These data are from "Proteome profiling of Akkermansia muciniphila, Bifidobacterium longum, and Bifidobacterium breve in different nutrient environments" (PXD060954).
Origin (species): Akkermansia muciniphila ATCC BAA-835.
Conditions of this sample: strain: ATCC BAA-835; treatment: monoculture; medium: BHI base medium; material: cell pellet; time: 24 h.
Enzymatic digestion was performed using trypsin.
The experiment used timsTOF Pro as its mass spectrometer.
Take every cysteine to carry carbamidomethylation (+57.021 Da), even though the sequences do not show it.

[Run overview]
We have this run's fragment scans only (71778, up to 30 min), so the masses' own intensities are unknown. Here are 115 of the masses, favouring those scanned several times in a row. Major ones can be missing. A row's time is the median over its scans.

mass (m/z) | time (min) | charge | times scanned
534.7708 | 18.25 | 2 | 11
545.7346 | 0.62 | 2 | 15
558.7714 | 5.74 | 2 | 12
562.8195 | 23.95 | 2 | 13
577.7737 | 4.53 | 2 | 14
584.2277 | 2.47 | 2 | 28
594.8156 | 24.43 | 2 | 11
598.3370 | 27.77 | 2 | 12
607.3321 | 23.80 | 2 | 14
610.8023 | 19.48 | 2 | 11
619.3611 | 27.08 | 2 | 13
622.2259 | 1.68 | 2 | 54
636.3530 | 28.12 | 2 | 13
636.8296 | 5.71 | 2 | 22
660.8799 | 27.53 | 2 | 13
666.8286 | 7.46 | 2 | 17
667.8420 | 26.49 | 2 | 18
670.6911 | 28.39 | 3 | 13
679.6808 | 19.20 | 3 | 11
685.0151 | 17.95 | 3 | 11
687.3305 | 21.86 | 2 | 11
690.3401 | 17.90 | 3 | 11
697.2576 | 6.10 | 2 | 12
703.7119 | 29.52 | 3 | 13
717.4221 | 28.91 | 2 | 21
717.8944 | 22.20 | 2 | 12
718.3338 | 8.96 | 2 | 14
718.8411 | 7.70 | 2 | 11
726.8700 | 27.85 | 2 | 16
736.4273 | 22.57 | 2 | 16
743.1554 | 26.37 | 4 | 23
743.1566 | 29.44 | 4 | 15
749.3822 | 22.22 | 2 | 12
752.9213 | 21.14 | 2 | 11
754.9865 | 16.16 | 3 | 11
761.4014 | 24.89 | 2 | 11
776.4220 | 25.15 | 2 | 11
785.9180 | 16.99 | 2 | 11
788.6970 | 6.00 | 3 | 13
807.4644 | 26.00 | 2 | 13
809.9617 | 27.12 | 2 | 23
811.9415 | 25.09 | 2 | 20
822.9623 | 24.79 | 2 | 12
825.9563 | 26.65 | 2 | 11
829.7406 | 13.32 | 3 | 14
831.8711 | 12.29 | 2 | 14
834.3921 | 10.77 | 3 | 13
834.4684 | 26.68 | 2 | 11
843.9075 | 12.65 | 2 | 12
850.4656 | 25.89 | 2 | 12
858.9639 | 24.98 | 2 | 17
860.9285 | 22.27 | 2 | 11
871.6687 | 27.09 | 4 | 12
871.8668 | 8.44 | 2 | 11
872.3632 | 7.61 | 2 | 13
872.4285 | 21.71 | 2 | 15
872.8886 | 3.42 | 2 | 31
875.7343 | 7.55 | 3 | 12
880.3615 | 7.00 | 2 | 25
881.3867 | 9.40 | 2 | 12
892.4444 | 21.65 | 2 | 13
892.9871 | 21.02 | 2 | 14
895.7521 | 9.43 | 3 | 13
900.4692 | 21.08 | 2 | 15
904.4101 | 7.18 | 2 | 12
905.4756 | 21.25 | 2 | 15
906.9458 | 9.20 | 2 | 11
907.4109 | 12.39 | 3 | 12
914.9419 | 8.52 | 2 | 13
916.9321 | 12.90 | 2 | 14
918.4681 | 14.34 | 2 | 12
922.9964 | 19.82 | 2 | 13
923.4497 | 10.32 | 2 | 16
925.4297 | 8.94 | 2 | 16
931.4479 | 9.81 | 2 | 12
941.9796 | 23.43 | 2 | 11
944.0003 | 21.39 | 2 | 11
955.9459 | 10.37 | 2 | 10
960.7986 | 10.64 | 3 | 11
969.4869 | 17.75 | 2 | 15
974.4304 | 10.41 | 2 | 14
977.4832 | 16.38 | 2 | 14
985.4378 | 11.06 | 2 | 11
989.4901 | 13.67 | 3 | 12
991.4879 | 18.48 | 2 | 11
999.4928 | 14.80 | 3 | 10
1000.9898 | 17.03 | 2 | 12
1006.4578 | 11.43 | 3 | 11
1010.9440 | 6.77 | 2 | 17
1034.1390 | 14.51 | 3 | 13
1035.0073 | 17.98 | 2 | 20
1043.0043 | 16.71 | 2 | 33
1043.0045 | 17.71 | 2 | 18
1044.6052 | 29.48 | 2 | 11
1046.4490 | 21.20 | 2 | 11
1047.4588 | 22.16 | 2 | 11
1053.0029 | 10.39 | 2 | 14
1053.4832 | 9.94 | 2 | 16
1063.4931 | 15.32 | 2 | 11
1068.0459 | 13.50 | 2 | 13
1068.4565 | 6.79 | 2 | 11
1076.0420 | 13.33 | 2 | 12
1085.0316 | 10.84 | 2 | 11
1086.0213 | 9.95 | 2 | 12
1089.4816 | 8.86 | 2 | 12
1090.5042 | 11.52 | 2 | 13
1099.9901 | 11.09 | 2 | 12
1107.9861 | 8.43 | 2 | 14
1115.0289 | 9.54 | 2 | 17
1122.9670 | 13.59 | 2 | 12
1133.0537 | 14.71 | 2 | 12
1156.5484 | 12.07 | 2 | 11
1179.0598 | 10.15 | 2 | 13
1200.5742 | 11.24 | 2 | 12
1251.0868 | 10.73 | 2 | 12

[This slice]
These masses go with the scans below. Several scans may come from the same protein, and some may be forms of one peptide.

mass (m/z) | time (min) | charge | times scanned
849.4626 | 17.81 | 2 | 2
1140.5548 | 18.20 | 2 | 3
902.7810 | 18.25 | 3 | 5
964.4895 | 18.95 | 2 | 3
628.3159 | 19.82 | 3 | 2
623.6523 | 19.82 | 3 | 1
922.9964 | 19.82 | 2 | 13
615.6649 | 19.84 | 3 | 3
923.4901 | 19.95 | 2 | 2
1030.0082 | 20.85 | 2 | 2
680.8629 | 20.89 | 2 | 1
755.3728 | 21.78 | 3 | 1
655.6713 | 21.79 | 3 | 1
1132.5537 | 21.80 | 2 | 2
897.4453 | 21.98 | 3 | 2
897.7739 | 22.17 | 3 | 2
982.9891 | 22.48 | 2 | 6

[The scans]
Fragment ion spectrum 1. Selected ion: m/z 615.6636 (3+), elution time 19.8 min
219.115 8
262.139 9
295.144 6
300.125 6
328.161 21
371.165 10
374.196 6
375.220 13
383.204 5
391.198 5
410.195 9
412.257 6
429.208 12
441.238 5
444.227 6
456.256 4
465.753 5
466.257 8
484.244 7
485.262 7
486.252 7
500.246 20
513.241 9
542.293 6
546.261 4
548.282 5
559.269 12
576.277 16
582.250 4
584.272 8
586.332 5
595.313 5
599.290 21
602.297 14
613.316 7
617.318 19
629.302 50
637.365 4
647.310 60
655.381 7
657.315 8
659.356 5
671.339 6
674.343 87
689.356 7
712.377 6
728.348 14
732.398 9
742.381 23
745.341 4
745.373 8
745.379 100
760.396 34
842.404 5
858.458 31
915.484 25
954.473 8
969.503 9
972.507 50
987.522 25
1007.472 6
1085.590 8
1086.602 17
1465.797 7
Peak assignments: 262.139 is y2; 375.220 is y3; 617.318 is y5; 674.343 is y6; 745.379 is y7; 858.458 is y8; 915.484 is y9; 972.507 is y10; 1085.590 is y11; 219.115 is b2; 391.198 is b4; 576.277 is b7; 647.310 is b8; 760.396 is b9; 987.522 is b12; 486.252 is y4-NH3; 657.315 is y6-NH3; 728.348 is y7-NH3; 444.227 is b5-H2O; 629.302 is b8-H2O; 742.381 is b9-H2O; 969.503 is b12-H2O; 548.282 is a7; 732.398 is a9; 371.165 is int. AGNQ
Likeliest peptide: FATAAGGAILGGIAGNQIDK [99%]
Source protein: 17 kDa surface antigen (Amuc_1310, B2URP9)

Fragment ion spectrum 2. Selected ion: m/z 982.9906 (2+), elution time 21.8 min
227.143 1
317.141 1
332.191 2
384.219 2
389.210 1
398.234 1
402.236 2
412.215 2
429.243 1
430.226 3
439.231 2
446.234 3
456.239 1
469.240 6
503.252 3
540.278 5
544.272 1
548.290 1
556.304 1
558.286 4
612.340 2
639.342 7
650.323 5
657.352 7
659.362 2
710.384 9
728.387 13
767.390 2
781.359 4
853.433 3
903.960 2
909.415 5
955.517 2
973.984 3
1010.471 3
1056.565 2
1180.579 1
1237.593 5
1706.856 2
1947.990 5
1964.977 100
Peak assignments: 332.191 is y3; 389.210 is y4; 446.234 is y5; 503.252 is y6; 650.323 is y7; 781.359 is y8; 909.415 is y10; 1010.471 is y11; 1180.579 is y13; 1237.593 is y14; 853.433 is y20^2+; 903.960 is y21^2+; 317.141 is b4; 430.226 is b5; 558.286 is b7; 657.352 is b8; 728.387 is b9; 955.517 is b12; 1056.565 is b13; 412.215 is b5-H2O; 469.240 is b6-H2O; 540.278 is b7-H2O; 639.342 is b8-H2O; 710.384 is b9-H2O; 767.390 is b10-H2O; 973.984 is precursor-H2O^2+; 1964.977 is precursor
Likeliest peptide: TGTGIGAVAGGLTGAMFGGGNAK [99%]
Source protein: 17 kDa surface antigen (Amuc_1310, B2URP9)

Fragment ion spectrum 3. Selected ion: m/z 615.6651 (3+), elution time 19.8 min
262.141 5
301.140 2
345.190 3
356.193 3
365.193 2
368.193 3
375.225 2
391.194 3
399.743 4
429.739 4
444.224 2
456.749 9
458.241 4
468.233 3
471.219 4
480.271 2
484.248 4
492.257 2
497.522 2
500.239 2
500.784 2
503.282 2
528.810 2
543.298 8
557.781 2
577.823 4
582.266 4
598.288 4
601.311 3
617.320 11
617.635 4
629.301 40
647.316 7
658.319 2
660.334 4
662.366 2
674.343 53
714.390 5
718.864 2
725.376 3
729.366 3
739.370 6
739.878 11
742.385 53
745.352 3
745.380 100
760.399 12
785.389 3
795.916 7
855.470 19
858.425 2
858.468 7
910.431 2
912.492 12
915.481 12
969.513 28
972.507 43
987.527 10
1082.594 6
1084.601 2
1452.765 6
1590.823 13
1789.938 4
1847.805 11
Same precursor as scan 1 and at about the same time. The peaks in common include that scan's y2, y3, y5, y6, y7, y8, y9 and y10.
Peak assignments: 262.141 is y2; 375.225 is y3; 503.282 is y4; 617.320 is y5; 674.343 is y6; 745.380 is y7; 858.468 is y8; 429.739 is y8^2+; 915.481 is y9; 458.241 is y9^2+; 972.507 is y10; 543.298 is y11^2+; 391.194 is b4; 647.316 is b8; 760.399 is b9; 987.527 is b12; 444.224 is b5-H2O; 629.301 is b8-H2O; 742.385 is b9-H2O; 855.470 is b10-H2O; 912.492 is b11-H2O; 969.513 is b12-H2O; 1082.594 is b13-H2O; 1452.765 is b17-H2O; 356.193 is int. NQI; 471.219 is int. NQID
Likeliest peptide: FATAAGGAILGGIAGNQIDK [99%]
Source protein: 17 kDa surface antigen (Amuc_1310, B2URP9)

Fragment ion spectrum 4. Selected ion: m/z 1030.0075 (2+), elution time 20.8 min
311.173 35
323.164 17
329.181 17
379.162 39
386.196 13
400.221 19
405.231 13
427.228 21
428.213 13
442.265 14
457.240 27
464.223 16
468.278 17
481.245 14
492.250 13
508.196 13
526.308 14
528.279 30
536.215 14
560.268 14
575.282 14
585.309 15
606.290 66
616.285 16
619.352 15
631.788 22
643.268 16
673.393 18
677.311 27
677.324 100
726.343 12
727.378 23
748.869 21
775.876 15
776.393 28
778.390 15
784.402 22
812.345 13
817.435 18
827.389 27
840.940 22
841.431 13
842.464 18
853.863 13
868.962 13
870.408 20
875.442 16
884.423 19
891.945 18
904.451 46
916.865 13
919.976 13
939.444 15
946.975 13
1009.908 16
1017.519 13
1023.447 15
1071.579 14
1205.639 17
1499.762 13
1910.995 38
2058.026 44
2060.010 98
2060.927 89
Peak assignments: 379.162 is y4; 492.250 is y5; 606.290 is y7; 677.324 is y8; 776.393 is y9; 904.451 is y11; 427.228 is b4; 726.343 is b7; 827.389 is b8; 884.423 is b9; 329.181 is int. GTGI
Likeliest peptide: IQANNANTGTGIGAVAGGLTGAM [90%]
Source protein: 17 kDa surface antigen (Amuc_1310, B2URP9)

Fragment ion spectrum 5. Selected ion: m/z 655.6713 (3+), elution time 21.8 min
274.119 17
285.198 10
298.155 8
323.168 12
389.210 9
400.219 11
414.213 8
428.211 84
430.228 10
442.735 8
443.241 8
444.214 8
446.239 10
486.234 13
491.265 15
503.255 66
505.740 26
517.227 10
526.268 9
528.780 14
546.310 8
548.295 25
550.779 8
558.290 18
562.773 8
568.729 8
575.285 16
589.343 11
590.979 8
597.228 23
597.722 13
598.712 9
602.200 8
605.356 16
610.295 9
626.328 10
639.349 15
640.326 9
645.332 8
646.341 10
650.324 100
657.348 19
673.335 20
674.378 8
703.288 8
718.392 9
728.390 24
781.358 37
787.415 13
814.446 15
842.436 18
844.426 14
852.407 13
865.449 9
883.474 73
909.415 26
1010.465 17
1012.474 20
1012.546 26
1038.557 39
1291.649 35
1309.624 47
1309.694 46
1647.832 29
Same neutral mass as scan 2, in a different charge state and at about the same time. Shared peaks include that scan's b9, y4, y5, y6, y7, y8, y10 and y11.
Peak assignments: 389.210 is y4; 446.239 is y5; 503.255 is y6; 650.324 is y7; 781.358 is y8; 852.407 is y9; 909.415 is y10; 1010.465 is y11; 505.740 is y11^2+; 430.228 is b5; 558.290 is b7; 657.348 is b8; 728.390 is b9; 842.436 is b11; 486.234 is y6-NH3; 610.295 is y14-H2O^2+; 844.426 is y20-H2O^2+; 639.349 is b8-H2O; 1038.557 is b13-H2O
Likeliest peptide: TGTGIGAVAGGLTGAMFGGGNAK [90%]
Source protein: 17 kDa surface antigen (Amuc_1310, B2URP9)

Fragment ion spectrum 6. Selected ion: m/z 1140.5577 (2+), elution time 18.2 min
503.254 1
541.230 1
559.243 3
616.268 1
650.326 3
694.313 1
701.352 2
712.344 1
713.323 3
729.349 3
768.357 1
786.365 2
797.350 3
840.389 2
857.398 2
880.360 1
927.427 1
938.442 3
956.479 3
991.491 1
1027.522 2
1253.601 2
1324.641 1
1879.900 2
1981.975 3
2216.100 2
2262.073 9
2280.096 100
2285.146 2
Peak assignments: 503.254 is y6; 650.326 is y7; 797.350 is y8; 1253.601 is y14; 1324.641 is y15; 712.344 is y16^2+; 1879.900 is y22; 559.243 is b6; 616.268 is b7; 729.349 is b8; 786.365 is b9; 857.398 is b10; 956.479 is b11; 1027.522 is b12; 541.230 is b6-H2O; 768.357 is b9-H2O; 840.389 is b10-NH3; 701.352 is a8; 2280.096 is precursor
Likeliest peptide: NANTGTGIGAVAGGLTGAM[+15.9949]FGGGNAK [90%]
Source protein: 17 kDa surface antigen (Amuc_1310, B2URP9)

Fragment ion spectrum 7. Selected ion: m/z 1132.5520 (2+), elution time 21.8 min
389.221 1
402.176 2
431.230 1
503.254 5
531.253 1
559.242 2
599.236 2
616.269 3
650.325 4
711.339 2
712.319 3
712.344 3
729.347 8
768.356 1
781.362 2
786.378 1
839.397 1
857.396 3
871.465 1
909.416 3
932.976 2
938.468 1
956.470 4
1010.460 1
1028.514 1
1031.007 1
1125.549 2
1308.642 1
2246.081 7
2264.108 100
Relative to scan 6, this peptide measures about 16.01 Da lighter. The peaks in common include that scan's b6, b7, b8, b9, b10, b11, y6 and y7. Shifted by that mass: scan 6's y15 to 1308.642.
Peak assignments: 389.221 is y4; 503.254 is y6; 650.325 is y7; 781.362 is y8; 909.416 is y10; 1010.460 is y11; 1308.642 is y15; 559.242 is b6; 616.269 is b7; 729.347 is b8; 786.378 is b9; 857.396 is b10; 956.470 is b11; 1031.007 is y24-H2O^2+; 599.236 is b7-NH3; 711.339 is b8-H2O; 712.319 is b8-NH3; 768.356 is b9-H2O; 839.397 is b10-H2O; 938.468 is b11-H2O; 2264.108 is precursor
Likeliest peptide: NANTGTGIGAVAGGLTGAMFGGGNAK [90%]
Source protein: 17 kDa surface antigen (Amuc_1310, B2URP9)

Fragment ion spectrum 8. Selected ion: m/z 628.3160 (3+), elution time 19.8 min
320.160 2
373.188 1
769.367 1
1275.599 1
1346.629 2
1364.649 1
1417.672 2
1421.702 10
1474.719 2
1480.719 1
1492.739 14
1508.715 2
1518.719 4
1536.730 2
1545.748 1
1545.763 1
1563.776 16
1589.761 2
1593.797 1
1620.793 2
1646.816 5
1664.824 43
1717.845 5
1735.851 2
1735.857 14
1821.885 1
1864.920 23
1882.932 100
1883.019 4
Peak assignments: nothing assigned
Likeliest peptide: no peptide assigned

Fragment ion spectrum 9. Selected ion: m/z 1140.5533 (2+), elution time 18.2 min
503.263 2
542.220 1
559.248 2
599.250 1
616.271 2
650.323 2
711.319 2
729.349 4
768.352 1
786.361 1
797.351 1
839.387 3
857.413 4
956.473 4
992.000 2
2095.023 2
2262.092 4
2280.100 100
Same precursor as scan 6 and at about the same time. Shared peaks include scan 6's b7, b8, b9, b10, b11, y6, y7 and y8.
Peak assignments: 503.263 is y6; 650.323 is y7; 797.351 is y8; 2095.023 is y24; 559.248 is b6; 616.271 is b7; 729.349 is b8; 786.361 is b9; 857.413 is b10; 956.473 is b11; 542.220 is b6-NH3; 599.250 is b7-NH3; 768.352 is b9-H2O; 839.387 is b10-H2O; 2280.100 is precursor
Likeliest peptide: NANTGTGIGAVAGGLTGAM[+15.9949]FGGGNAK [90%]
Source protein: 17 kDa surface antigen (Amuc_1310, B2URP9)

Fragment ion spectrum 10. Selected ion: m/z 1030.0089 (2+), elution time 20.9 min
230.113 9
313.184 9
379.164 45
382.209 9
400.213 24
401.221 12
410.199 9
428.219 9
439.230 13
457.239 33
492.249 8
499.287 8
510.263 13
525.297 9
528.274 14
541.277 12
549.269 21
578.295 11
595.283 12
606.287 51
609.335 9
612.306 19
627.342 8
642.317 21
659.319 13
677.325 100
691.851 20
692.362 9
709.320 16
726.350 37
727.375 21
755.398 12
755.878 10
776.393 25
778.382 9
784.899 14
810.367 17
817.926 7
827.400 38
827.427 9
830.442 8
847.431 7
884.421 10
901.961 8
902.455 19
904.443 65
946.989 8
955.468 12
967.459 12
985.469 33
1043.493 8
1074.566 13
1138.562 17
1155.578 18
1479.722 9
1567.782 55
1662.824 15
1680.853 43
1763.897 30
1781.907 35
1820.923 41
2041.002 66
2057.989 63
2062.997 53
Same precursor as scan 4 and at about the same time. Recurring here: that scan's b8, b9, y4, y5, y7, y8, y9 and y11.
Peak assignments: 379.164 is y4; 492.249 is y5; 549.269 is y6; 606.287 is y7; 677.325 is y8; 776.393 is y9; 847.431 is y10; 904.443 is y11; 1074.566 is y13; 313.184 is b3; 541.277 is b5; 612.306 is b6; 726.350 is b7; 827.400 is b8; 884.421 is b9; 985.469 is b10; 1155.578 is b12; 1567.782 is b18; 1680.853 is b19; 1781.907 is b20; 659.319 is y8-H2O; 410.199 is b4-NH3; 595.283 is b6-NH3; 709.320 is b7-NH3; 810.367 is b8-NH3; 967.459 is b10-H2O; 1138.562 is b12-NH3; 1662.824 is b19-H2O; 1763.897 is b20-H2O; 1820.923 is b21-H2O; 230.113 is int. TGA
Likeliest peptide: IQANNANTGTGIGAVAGGLTGAM [99%]
Source protein: 17 kDa surface antigen (Amuc_1310, B2URP9)

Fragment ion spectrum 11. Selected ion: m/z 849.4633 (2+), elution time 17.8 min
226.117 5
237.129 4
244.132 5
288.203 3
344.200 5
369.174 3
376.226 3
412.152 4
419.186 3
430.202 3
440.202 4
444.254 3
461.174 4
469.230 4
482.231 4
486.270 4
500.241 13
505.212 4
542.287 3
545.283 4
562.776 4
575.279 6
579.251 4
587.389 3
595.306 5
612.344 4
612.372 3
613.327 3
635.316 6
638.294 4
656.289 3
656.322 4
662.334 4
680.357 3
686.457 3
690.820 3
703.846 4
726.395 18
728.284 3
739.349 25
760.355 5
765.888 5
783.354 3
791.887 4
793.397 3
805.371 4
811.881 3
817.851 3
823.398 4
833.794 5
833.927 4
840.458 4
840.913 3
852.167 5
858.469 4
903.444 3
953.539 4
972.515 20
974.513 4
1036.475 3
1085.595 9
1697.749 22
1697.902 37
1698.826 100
Against scan 1, the neutral mass is about 147.06 Da lighter. Shared peaks include that scan's y8, y10 and y11. Moved by the same mass: that scan's b8 to 500.241 (b7 here), b9 to 613.327 (b8 here), b12 to 840.458 (b11 here).
Peak assignments: 858.469 is y8; 972.515 is y10; 1085.595 is y11; 244.132 is b3; 500.241 is b7; 613.327 is b8; 840.458 is b11; 953.539 is b12; 226.117 is b3-H2O; 482.231 is b7-H2O
Likeliest peptide: ATAAGGAILGGIAGNQIDK [70%]; or none of these [30%]
Source protein: 17 kDa surface antigen (Amuc_1310, B2URP9), if the peptide is right

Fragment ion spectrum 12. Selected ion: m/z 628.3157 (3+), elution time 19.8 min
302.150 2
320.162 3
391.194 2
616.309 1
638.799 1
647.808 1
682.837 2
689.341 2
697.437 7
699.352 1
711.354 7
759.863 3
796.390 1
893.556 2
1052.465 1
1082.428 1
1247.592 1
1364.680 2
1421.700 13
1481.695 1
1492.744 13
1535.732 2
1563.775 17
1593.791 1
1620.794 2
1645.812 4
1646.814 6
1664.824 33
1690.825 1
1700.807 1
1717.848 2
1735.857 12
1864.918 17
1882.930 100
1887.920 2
Peak assignments: 1364.680 is y14; 1421.700 is y15; 711.354 is y15^2+; 1492.744 is y16; 1563.775 is y17; 1664.824 is y18; 1735.857 is y19; 320.162 is b3; 391.194 is b4; 1646.814 is y18-H2O; 1717.848 is y19-H2O; 302.150 is b3-H2O; 1882.930 is precursor
Likeliest peptide: FATAAGGAILGGIAGNQIDK, carrying a calcium ion in place of two protons (+37.947 Da) at an undetermined site [40%]; or none of these [60%]
Source protein: 17 kDa surface antigen (Amuc_1310, B2URP9), if the peptide is right

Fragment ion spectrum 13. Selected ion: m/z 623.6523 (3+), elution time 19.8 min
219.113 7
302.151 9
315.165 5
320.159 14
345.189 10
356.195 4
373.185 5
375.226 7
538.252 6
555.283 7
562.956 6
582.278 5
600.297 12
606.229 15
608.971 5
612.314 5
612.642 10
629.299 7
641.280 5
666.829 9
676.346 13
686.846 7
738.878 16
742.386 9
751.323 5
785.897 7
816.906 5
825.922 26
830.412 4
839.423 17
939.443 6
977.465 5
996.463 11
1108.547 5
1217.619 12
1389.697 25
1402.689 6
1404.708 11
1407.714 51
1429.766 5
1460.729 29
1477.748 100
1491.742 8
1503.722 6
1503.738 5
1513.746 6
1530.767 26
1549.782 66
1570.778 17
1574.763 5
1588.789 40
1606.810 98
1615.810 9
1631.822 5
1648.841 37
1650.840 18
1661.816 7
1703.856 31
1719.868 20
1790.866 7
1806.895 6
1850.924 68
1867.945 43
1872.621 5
Peak assignments: 641.280 is y5; 939.443 is y9; 996.463 is y10; 555.283 is y11^2+; 1407.714 is y15; 1549.782 is y17; 1650.840 is y18; 825.922 is y18^2+; 219.113 is b2; 320.159 is b3; 751.323 is y7-H2O; 1389.697 is y15-H2O; 1460.729 is y16-H2O; 816.906 is y18-H2O^2+; 1703.856 is y19-H2O; 302.151 is b3-H2O; 373.185 is b4-H2O; 629.299 is b8-H2O; 742.386 is b9-H2O; 315.165 is int. ATAA
Likeliest peptide: FATAAGGAILGGIAGNQIDK plus an aluminium ion in place of three protons (+23.958 Da), site not determined [40%]; or none of these [60%]
Source protein: 17 kDa surface antigen (Amuc_1310, B2URP9), if the peptide is right

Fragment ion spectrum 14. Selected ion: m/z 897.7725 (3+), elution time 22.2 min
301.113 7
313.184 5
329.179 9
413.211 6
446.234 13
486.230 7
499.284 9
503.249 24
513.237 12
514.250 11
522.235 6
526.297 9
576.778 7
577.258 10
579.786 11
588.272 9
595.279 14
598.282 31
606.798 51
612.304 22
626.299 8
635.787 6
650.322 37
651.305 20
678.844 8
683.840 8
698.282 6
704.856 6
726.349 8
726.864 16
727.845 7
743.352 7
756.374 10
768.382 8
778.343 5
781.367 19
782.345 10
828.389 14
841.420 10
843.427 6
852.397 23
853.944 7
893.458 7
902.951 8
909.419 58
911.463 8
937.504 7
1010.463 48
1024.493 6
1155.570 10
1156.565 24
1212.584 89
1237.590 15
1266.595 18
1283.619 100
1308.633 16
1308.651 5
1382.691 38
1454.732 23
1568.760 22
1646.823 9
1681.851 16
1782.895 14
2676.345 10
Peak assignments: 446.234 is y5; 503.249 is y6; 650.322 is y7; 781.367 is y8; 852.397 is y9; 909.419 is y10; 1010.463 is y11; 1237.590 is y14; 1308.633 is y15; 768.382 is y18^2+; 313.184 is b3; 612.304 is b6; 726.349 is b7; 1155.570 is b12; 1212.584 is b13; 1283.619 is b14; 1382.691 is b15; 486.230 is y6-NH3; 595.279 is b6-NH3; 1266.595 is b14-NH3; 329.179 is int. GTGI; 1156.565 is b12 isotope
Likeliest peptide: IQANNANTGTGIGAVAGGLTGAMFGGGNAK as its M+1 isotope [15%]; or IQANNAN[+0.9840]TGTGIGAVAGGLTGAMFGGGNAK [15%]; or none of these [70%]
Source protein: 17 kDa surface antigen (Amuc_1310, B2URP9), if the peptide is right

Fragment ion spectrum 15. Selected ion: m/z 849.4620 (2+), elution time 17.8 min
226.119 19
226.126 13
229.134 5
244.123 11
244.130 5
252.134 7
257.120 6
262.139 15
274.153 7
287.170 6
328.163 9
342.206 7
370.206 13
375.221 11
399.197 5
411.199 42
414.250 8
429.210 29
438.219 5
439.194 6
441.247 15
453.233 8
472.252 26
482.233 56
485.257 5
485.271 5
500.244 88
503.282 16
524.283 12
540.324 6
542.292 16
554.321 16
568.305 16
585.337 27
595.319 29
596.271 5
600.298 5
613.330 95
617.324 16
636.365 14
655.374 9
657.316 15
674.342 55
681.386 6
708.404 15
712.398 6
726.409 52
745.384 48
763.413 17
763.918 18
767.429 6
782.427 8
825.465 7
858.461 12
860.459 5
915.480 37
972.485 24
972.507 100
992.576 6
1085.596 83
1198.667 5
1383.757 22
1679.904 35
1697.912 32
Against scan 1, the neutral mass is about 147.06 Da lighter. The peaks in common include that scan's y3, y5, y6, y7, y8, y9, y10 and y11. Moved by the same mass: scan 1's b7 to 429.210 (b6 here), b8 to 500.244 (b7 here), b9 to 613.330 (b8 here).
Peak assignments: 262.139 is y2; 375.221 is y3; 503.282 is y4; 617.324 is y5; 674.342 is y6; 745.384 is y7; 858.461 is y8; 915.480 is y9; 972.507 is y10; 1085.596 is y11; 1198.667 is y12; 1383.757 is y15; 763.413 is y17^2+; 244.130 is b3; 429.210 is b6; 500.244 is b7; 613.330 is b8; 726.409 is b9; 485.271 is y4-H2O; 600.298 is y5-NH3; 657.316 is y6-NH3; 226.119 is b3-H2O; 411.199 is b6-H2O; 482.233 is b7-H2O; 595.319 is b8-H2O; 708.404 is b9-H2O; 472.252 is a7; 585.337 is a8; 1697.912 is precursor; 763.918 is y17^2+ isotope
Likeliest peptide: ATAAGGAILGGIAGNQIDK [99%]
Source protein: 17 kDa surface antigen (Amuc_1310, B2URP9)

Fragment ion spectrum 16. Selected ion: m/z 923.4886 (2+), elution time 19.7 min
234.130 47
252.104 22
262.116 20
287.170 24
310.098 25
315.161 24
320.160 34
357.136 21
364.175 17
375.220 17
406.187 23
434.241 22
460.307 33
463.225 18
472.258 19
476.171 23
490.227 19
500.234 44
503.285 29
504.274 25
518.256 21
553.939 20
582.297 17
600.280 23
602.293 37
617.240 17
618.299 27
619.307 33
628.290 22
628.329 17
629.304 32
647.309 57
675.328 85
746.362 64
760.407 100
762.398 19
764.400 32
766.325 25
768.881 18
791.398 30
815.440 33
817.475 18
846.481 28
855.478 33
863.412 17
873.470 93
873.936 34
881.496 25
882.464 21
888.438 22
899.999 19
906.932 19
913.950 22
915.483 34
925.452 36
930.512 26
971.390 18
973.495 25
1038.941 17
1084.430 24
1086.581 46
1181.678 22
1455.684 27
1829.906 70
Peak assignments: nothing assigned
Likeliest peptide: unknown

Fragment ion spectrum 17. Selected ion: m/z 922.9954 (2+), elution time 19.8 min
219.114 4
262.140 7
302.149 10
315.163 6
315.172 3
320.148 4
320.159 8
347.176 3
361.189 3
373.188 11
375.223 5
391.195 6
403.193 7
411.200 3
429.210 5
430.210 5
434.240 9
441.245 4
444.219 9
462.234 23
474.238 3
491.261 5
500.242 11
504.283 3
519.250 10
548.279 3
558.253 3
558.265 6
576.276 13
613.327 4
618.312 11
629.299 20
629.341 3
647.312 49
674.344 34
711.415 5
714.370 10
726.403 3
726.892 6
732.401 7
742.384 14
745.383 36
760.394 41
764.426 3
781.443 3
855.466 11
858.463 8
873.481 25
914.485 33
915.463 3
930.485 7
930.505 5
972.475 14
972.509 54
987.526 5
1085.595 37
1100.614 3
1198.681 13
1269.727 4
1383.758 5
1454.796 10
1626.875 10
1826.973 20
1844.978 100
The same neutral mass as scan 3, in a different charge state and at about the same time. The peaks in common include scan 3's b9, b12, y2, y3, y6, y7, y8 and y10.
Peak assignments: 262.140 is y2; 375.223 is y3; 674.344 is y6; 745.383 is y7; 858.463 is y8; 972.509 is y10; 1085.595 is y11; 1198.681 is y12; 1269.727 is y13; 1383.758 is y15; 1454.796 is y16; 1626.875 is y18; 219.114 is b2; 320.159 is b3; 391.195 is b4; 462.234 is b5; 519.250 is b6; 576.276 is b7; 647.312 is b8; 760.394 is b9; 873.481 is b10; 930.505 is b11; 987.526 is b12; 1100.614 is b13; 302.149 is b3-H2O; 373.188 is b4-H2O; 444.219 is b5-H2O; 558.265 is b7-H2O; 629.299 is b8-H2O; 742.384 is b9-H2O; 855.466 is b10-H2O; 434.240 is a5; 491.261 is a6; 548.279 is a7; 732.401 is a9; 914.485 is precursor-NH3^2+; 1844.978 is precursor; 315.163 is int. ATAA
Likeliest peptide: FATAAGGAILGGIAGNQIDK [99%]
Source protein: 17 kDa surface antigen (Amuc_1310, B2URP9)

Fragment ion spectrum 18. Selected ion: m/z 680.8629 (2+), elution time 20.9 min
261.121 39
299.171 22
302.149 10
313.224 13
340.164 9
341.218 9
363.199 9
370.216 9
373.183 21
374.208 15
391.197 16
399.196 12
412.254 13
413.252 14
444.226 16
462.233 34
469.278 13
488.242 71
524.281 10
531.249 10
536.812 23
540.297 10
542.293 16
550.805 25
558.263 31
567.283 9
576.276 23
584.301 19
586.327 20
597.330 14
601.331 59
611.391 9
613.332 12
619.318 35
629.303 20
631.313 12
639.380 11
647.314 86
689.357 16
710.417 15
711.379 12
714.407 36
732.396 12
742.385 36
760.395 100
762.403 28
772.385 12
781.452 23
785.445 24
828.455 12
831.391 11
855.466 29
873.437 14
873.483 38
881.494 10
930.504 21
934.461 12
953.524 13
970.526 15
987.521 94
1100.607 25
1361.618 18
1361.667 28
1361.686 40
Relative to scan 1, this peptide measures about 484.26 Da lighter. Recurring here: scan 1's b4, b7, b8, b9 and b12. Moved by the same mass: scan 1's y7 to 261.121 (y3 here), y8 to 374.208 (y4 here), y10 to 488.242 (y6 here), y11 to 601.331 (y7 here).
Peak assignments: 261.121 is y3; 374.208 is y4; 488.242 is y6; 601.331 is y7; 714.407 is y8; 785.445 is y9; 970.526 is y12; 391.197 is b4; 462.233 is b5; 576.276 is b7; 647.314 is b8; 760.395 is b9; 873.483 is b10; 930.504 is b11; 987.521 is b12; 1100.607 is b13; 584.301 is y7-NH3; 302.149 is b3-H2O; 373.183 is b4-H2O; 444.226 is b5-H2O; 558.263 is b7-H2O; 629.303 is b8-H2O; 742.385 is b9-H2O; 855.466 is b10-H2O; 363.199 is a4; 619.318 is a8; 299.171 is int. GGAI; 341.218 is int. ILGG
Likeliest peptide: FATAAGGAILGGIAGN [99%]
Source protein: 17 kDa surface antigen (Amuc_1310, B2URP9)

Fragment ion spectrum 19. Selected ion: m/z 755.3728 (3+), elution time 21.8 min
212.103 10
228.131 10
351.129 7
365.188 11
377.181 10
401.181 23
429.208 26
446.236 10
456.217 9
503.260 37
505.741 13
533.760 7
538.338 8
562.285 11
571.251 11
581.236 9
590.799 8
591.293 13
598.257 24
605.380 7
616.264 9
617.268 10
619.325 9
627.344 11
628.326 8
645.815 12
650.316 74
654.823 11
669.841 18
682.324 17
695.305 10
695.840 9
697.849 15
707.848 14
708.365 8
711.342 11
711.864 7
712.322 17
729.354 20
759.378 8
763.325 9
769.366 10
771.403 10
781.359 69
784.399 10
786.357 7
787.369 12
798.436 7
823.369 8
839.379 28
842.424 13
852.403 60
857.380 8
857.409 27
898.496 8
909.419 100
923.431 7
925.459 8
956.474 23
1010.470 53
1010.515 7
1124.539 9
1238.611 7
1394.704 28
Same neutral mass as scan 7, in a different charge state and at about the same time. Recurring here: that scan's b8, b10, b11, y6, y7, y8, y10 and y11.
Peak assignments: 446.236 is y5; 503.260 is y6; 650.316 is y7; 781.359 is y8; 852.403 is y9; 909.419 is y10; 1010.470 is y11; 505.741 is y11^2+; 562.285 is y12^2+; 590.799 is y13^2+; 654.823 is y15^2+; 401.181 is b4; 616.264 is b7; 729.354 is b8; 857.409 is b10; 956.474 is b11; 429.208 is y5-NH3; 645.815 is y15-H2O^2+; 695.840 is y16-NH3^2+; 759.378 is y18-H2O^2+; 598.257 is b7-H2O; 711.342 is b8-H2O; 712.322 is b8-NH3; 1124.539 is b14-NH3; 1394.704 is b17-H2O
Likeliest peptide: NANTGTGIGAVAGGLTGAMFGGGNAK [99%]
Source protein: 17 kDa surface antigen (Amuc_1310, B2URP9)

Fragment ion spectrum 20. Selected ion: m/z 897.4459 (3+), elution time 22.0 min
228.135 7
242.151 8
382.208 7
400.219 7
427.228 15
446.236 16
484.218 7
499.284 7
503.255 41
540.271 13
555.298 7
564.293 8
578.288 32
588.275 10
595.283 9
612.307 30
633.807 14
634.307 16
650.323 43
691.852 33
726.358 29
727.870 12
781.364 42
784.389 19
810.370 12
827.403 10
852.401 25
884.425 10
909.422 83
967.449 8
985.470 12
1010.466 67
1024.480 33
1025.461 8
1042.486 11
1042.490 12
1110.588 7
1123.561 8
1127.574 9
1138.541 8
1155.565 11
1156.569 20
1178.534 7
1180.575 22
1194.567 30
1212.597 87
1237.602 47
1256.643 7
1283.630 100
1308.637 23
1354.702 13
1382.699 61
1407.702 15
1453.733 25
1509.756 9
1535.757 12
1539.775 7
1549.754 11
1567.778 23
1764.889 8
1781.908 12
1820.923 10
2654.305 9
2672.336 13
Against scan 19, this peptide measures about 426.22 Da heavier. The peaks in common include scan 19's y5, y6, y7, y8, y9, y10 and y11. Moved by the same mass: that scan's b4 to 827.403 (b8 here), b7 to 1042.490 (b11 here), b8 to 1155.565 (b12 here), b10 to 1283.630 (b14 here), b11 to 1382.699 (b15 here).
Peak assignments: 446.236 is y5; 503.255 is y6; 650.323 is y7; 781.364 is y8; 852.401 is y9; 909.422 is y10; 1010.466 is y11; 1123.561 is y12; 1180.575 is y13; 1237.602 is y14; 1308.637 is y15; 1407.702 is y16; 1535.757 is y18; 242.151 is b2; 427.228 is b4; 612.307 is b6; 726.358 is b7; 827.403 is b8; 884.425 is b9; 985.470 is b10; 1042.490 is b11; 1155.565 is b12; 1212.597 is b13; 1283.630 is b14; 1382.699 is b15; 1453.733 is b16; 1567.778 is b18; 1781.908 is b20; 595.283 is b6-NH3; 810.370 is b8-NH3; 967.449 is b10-H2O; 1024.480 is b11-H2O; 1025.461 is b11-NH3; 1138.541 is b12-NH3; 1194.567 is b13-H2O; 1549.754 is b18-H2O; 1764.889 is b20-NH3; 1820.923 is b21-H2O; 1127.574 is a12; 1354.702 is a15; 1539.775 is a18; 228.135 is int. GIG
Likeliest peptide: IQANNANTGTGIGAVAGGLTGAMFGGGNAK [99%]
Source protein: 17 kDa surface antigen (Amuc_1310, B2URP9)

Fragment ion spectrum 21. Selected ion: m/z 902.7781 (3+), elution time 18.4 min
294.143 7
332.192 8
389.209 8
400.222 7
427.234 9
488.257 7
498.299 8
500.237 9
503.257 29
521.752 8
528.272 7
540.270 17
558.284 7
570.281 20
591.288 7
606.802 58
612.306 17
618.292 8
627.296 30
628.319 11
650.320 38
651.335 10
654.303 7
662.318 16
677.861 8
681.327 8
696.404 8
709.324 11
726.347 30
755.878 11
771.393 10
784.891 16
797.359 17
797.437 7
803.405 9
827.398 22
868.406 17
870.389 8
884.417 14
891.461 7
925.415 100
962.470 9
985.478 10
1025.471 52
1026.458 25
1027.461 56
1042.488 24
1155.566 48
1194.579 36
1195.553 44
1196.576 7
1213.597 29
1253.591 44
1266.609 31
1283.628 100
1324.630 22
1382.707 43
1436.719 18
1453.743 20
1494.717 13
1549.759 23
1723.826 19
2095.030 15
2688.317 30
Relative to scan 20, the neutral mass is about 16.00 Da heavier. Shared peaks include scan 20's b10, b11, b12, b14, b15, b16, y6 and y7. Moved by the same mass: that scan's y8 to 797.359, y9 to 868.406, y10 to 925.415, y11 to 1026.458, y13 to 1196.576.
Peak assignments: 332.192 is y3; 389.209 is y4; 503.257 is y6; 650.320 is y7; 797.359 is y8; 868.406 is y9; 925.415 is y10; 1026.458 is y11; 570.281 is y12^2+; 1196.576 is y13; 1253.591 is y14; 627.296 is y14^2+; 1324.630 is y15; 1494.717 is y17; 2095.030 is y24; 427.234 is b4; 612.306 is b6; 726.347 is b7; 827.398 is b8; 884.417 is b9; 985.478 is b10; 1042.488 is b11; 1155.566 is b12; 1283.628 is b14; 1382.707 is b15; 1453.743 is b16; 962.470 is y11-CH4SO; 618.292 is y14-H2O^2+; 654.303 is y15-NH3^2+; 709.324 is b7-NH3; 1025.471 is b11-NH3; 1194.579 is b13-H2O; 1195.553 is b13-NH3; 1266.609 is b14-NH3; 1436.719 is b16-NH3; 1549.759 is b18-H2O
Likeliest peptide: IQANNANTGTGIGAVAGGLTGAM[+15.9949]FGGGNAK [99%]
Source protein: 17 kDa surface antigen (Amuc_1310, B2URP9)

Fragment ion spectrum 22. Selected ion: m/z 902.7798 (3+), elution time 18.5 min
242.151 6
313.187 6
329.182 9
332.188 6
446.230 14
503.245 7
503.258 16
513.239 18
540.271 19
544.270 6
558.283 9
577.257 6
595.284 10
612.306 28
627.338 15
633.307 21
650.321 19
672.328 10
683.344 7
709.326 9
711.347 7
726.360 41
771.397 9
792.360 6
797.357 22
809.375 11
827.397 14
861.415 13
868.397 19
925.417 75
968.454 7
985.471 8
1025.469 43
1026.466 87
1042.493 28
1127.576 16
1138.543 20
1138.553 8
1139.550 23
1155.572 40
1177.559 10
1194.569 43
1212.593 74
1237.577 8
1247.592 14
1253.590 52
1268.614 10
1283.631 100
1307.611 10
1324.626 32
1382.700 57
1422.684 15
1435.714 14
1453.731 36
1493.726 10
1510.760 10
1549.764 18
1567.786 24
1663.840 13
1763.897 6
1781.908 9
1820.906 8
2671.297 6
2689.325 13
Same precursor as scan 21 and at about the same time. Shared peaks include that scan's y6, y7, y8, y9, y10, y11, y14 and y15.
Peak assignments: 332.188 is y3; 446.230 is y5; 503.258 is y6; 650.321 is y7; 797.357 is y8; 868.397 is y9; 925.417 is y10; 1026.466 is y11; 1139.550 is y12; 1253.590 is y14; 1324.626 is y15; 242.151 is b2; 313.187 is b3; 612.306 is b6; 726.360 is b7; 827.397 is b8; 985.471 is b10; 1042.493 is b11; 1155.572 is b12; 1212.593 is b13; 1283.631 is b14; 1382.700 is b15; 1453.731 is b16; 1510.760 is b17; 1567.786 is b18; 1781.908 is b20; 861.415 is y10-CH4SO; 1307.611 is y15-NH3; 595.284 is b6-NH3; 709.326 is b7-NH3; 1025.469 is b11-NH3; 1138.553 is b12-NH3; 1194.569 is b13-H2O; 1435.714 is b16-H2O; 1493.726 is b17-NH3; 1549.764 is b18-H2O; 1663.840 is b19-NH3; 1763.897 is b20-H2O; 1820.906 is b21-H2O; 1127.576 is a12; 329.182 is int. GTGI
Likeliest peptide: IQANNANTGTGIGAVAGGLTGAM[+15.9949]FGGGNAK [99%]
Source protein: 17 kDa surface antigen (Amuc_1310, B2URP9)

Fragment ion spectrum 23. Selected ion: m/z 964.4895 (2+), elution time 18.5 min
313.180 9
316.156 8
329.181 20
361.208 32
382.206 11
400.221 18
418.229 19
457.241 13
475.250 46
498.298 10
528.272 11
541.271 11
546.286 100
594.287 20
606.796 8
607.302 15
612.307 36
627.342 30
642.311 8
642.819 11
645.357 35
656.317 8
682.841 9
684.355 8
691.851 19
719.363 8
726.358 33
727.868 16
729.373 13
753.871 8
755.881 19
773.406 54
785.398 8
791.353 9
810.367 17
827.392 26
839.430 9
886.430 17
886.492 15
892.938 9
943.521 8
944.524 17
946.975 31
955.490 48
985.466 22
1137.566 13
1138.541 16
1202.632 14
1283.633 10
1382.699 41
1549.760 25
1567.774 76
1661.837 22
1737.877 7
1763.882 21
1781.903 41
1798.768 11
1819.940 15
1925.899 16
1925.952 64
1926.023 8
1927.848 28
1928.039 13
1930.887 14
Relative to scan 4, this peptide measures about 131.04 Da lighter. The peaks in common include that scan's b7 and b8. Shifted by that mass: scan 4's y5 to 361.208 (y4 here), y7 to 475.250 (y6 here), y8 to 546.286 (y7 here), y9 to 645.357 (y8 here), y11 to 773.406 (y10 here).
Peak assignments: 361.208 is y4; 418.229 is y5; 475.250 is y6; 546.286 is y7; 645.357 is y8; 773.406 is y10; 886.492 is y11; 943.521 is y12; 1202.632 is y15; 541.271 is b5; 612.307 is b6; 726.358 is b7; 827.392 is b8; 985.466 is b10; 1283.633 is b14; 1382.699 is b15; 1567.774 is b18; 1781.903 is b20; 400.221 is y5-H2O; 457.241 is y6-H2O; 528.272 is y7-H2O; 627.342 is y8-H2O; 810.367 is b8-NH3; 1137.566 is b12-H2O; 1138.541 is b12-NH3; 1549.760 is b18-H2O; 1763.882 is b20-H2O; 955.490 is precursor-H2O^2+; 329.181 is int. GTGI
Likeliest peptide: IQANNANTGTGIGAVAGGLTGA [99%]
Source protein: 17 kDa surface antigen (Amuc_1310, B2URP9)

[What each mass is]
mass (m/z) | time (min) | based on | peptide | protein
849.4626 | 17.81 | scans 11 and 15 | ATAAGGAILGGIAGNQIDK | 17 kDa surface antigen (B2URP9)
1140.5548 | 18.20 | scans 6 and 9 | NANTGTGIGAVAGGLTGAM[+15.9949]FGGGNAK | 17 kDa surface antigen (B2URP9)
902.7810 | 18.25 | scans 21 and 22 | IQANNANTGTGIGAVAGGLTGAM[+15.9949]FGGGNAK | 17 kDa surface antigen (B2URP9)
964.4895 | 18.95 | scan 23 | IQANNANTGTGIGAVAGGLTGA | 17 kDa surface antigen (B2URP9)
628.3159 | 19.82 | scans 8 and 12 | FATAAGGAILGGIAGNQIDK with a calcium ion in place of two protons (+37.947 Da) (unlocalised) (only a guess) | 17 kDa surface antigen (B2URP9), if the peptide is right
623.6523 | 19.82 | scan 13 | FATAAGGAILGGIAGNQIDK and an aluminium ion in place of three protons (+23.958 Da), position not fixed by the fragments (only a guess) | 17 kDa surface antigen (B2URP9), if the peptide is right
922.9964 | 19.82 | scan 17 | FATAAGGAILGGIAGNQIDK | 17 kDa surface antigen (B2URP9)
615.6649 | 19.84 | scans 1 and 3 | FATAAGGAILGGIAGNQIDK | 17 kDa surface antigen (B2URP9)
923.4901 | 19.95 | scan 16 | unknown | -
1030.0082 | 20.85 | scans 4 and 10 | IQANNANTGTGIGAVAGGLTGAM | 17 kDa surface antigen (B2URP9)
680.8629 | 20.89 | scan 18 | FATAAGGAILGGIAGN | 17 kDa surface antigen (B2URP9)
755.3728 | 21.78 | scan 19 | NANTGTGIGAVAGGLTGAMFGGGNAK | 17 kDa surface antigen (B2URP9)
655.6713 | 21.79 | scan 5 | TGTGIGAVAGGLTGAMFGGGNAK | 17 kDa surface antigen (B2URP9)
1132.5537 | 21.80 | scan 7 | NANTGTGIGAVAGGLTGAMFGGGNAK | 17 kDa surface antigen (B2URP9)
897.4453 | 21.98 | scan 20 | IQANNANTGTGIGAVAGGLTGAMFGGGNAK | 17 kDa surface antigen (B2URP9)
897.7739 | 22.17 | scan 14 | IQANNANTGTGIGAVAGGLTGAMFGGGNAK as its M+1 isotope (only a guess) | 17 kDa surface antigen (B2URP9), if the peptide is right
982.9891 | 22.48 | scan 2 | TGTGIGAVAGGLTGAMFGGGNAK | 17 kDa surface antigen (B2URP9)

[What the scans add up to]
- Scans 1, 2, 3, 4, 5, 6, 7, 9, 10, 15, 17, 18, 19, 20, 21, 22 and 23: 8 peptides of 17 kDa surface antigen (Amuc_1310, B2URP9). These scans cover residues 54-103 of its 159 residues. Scans 11, 12, 13 and 14 may belong here too.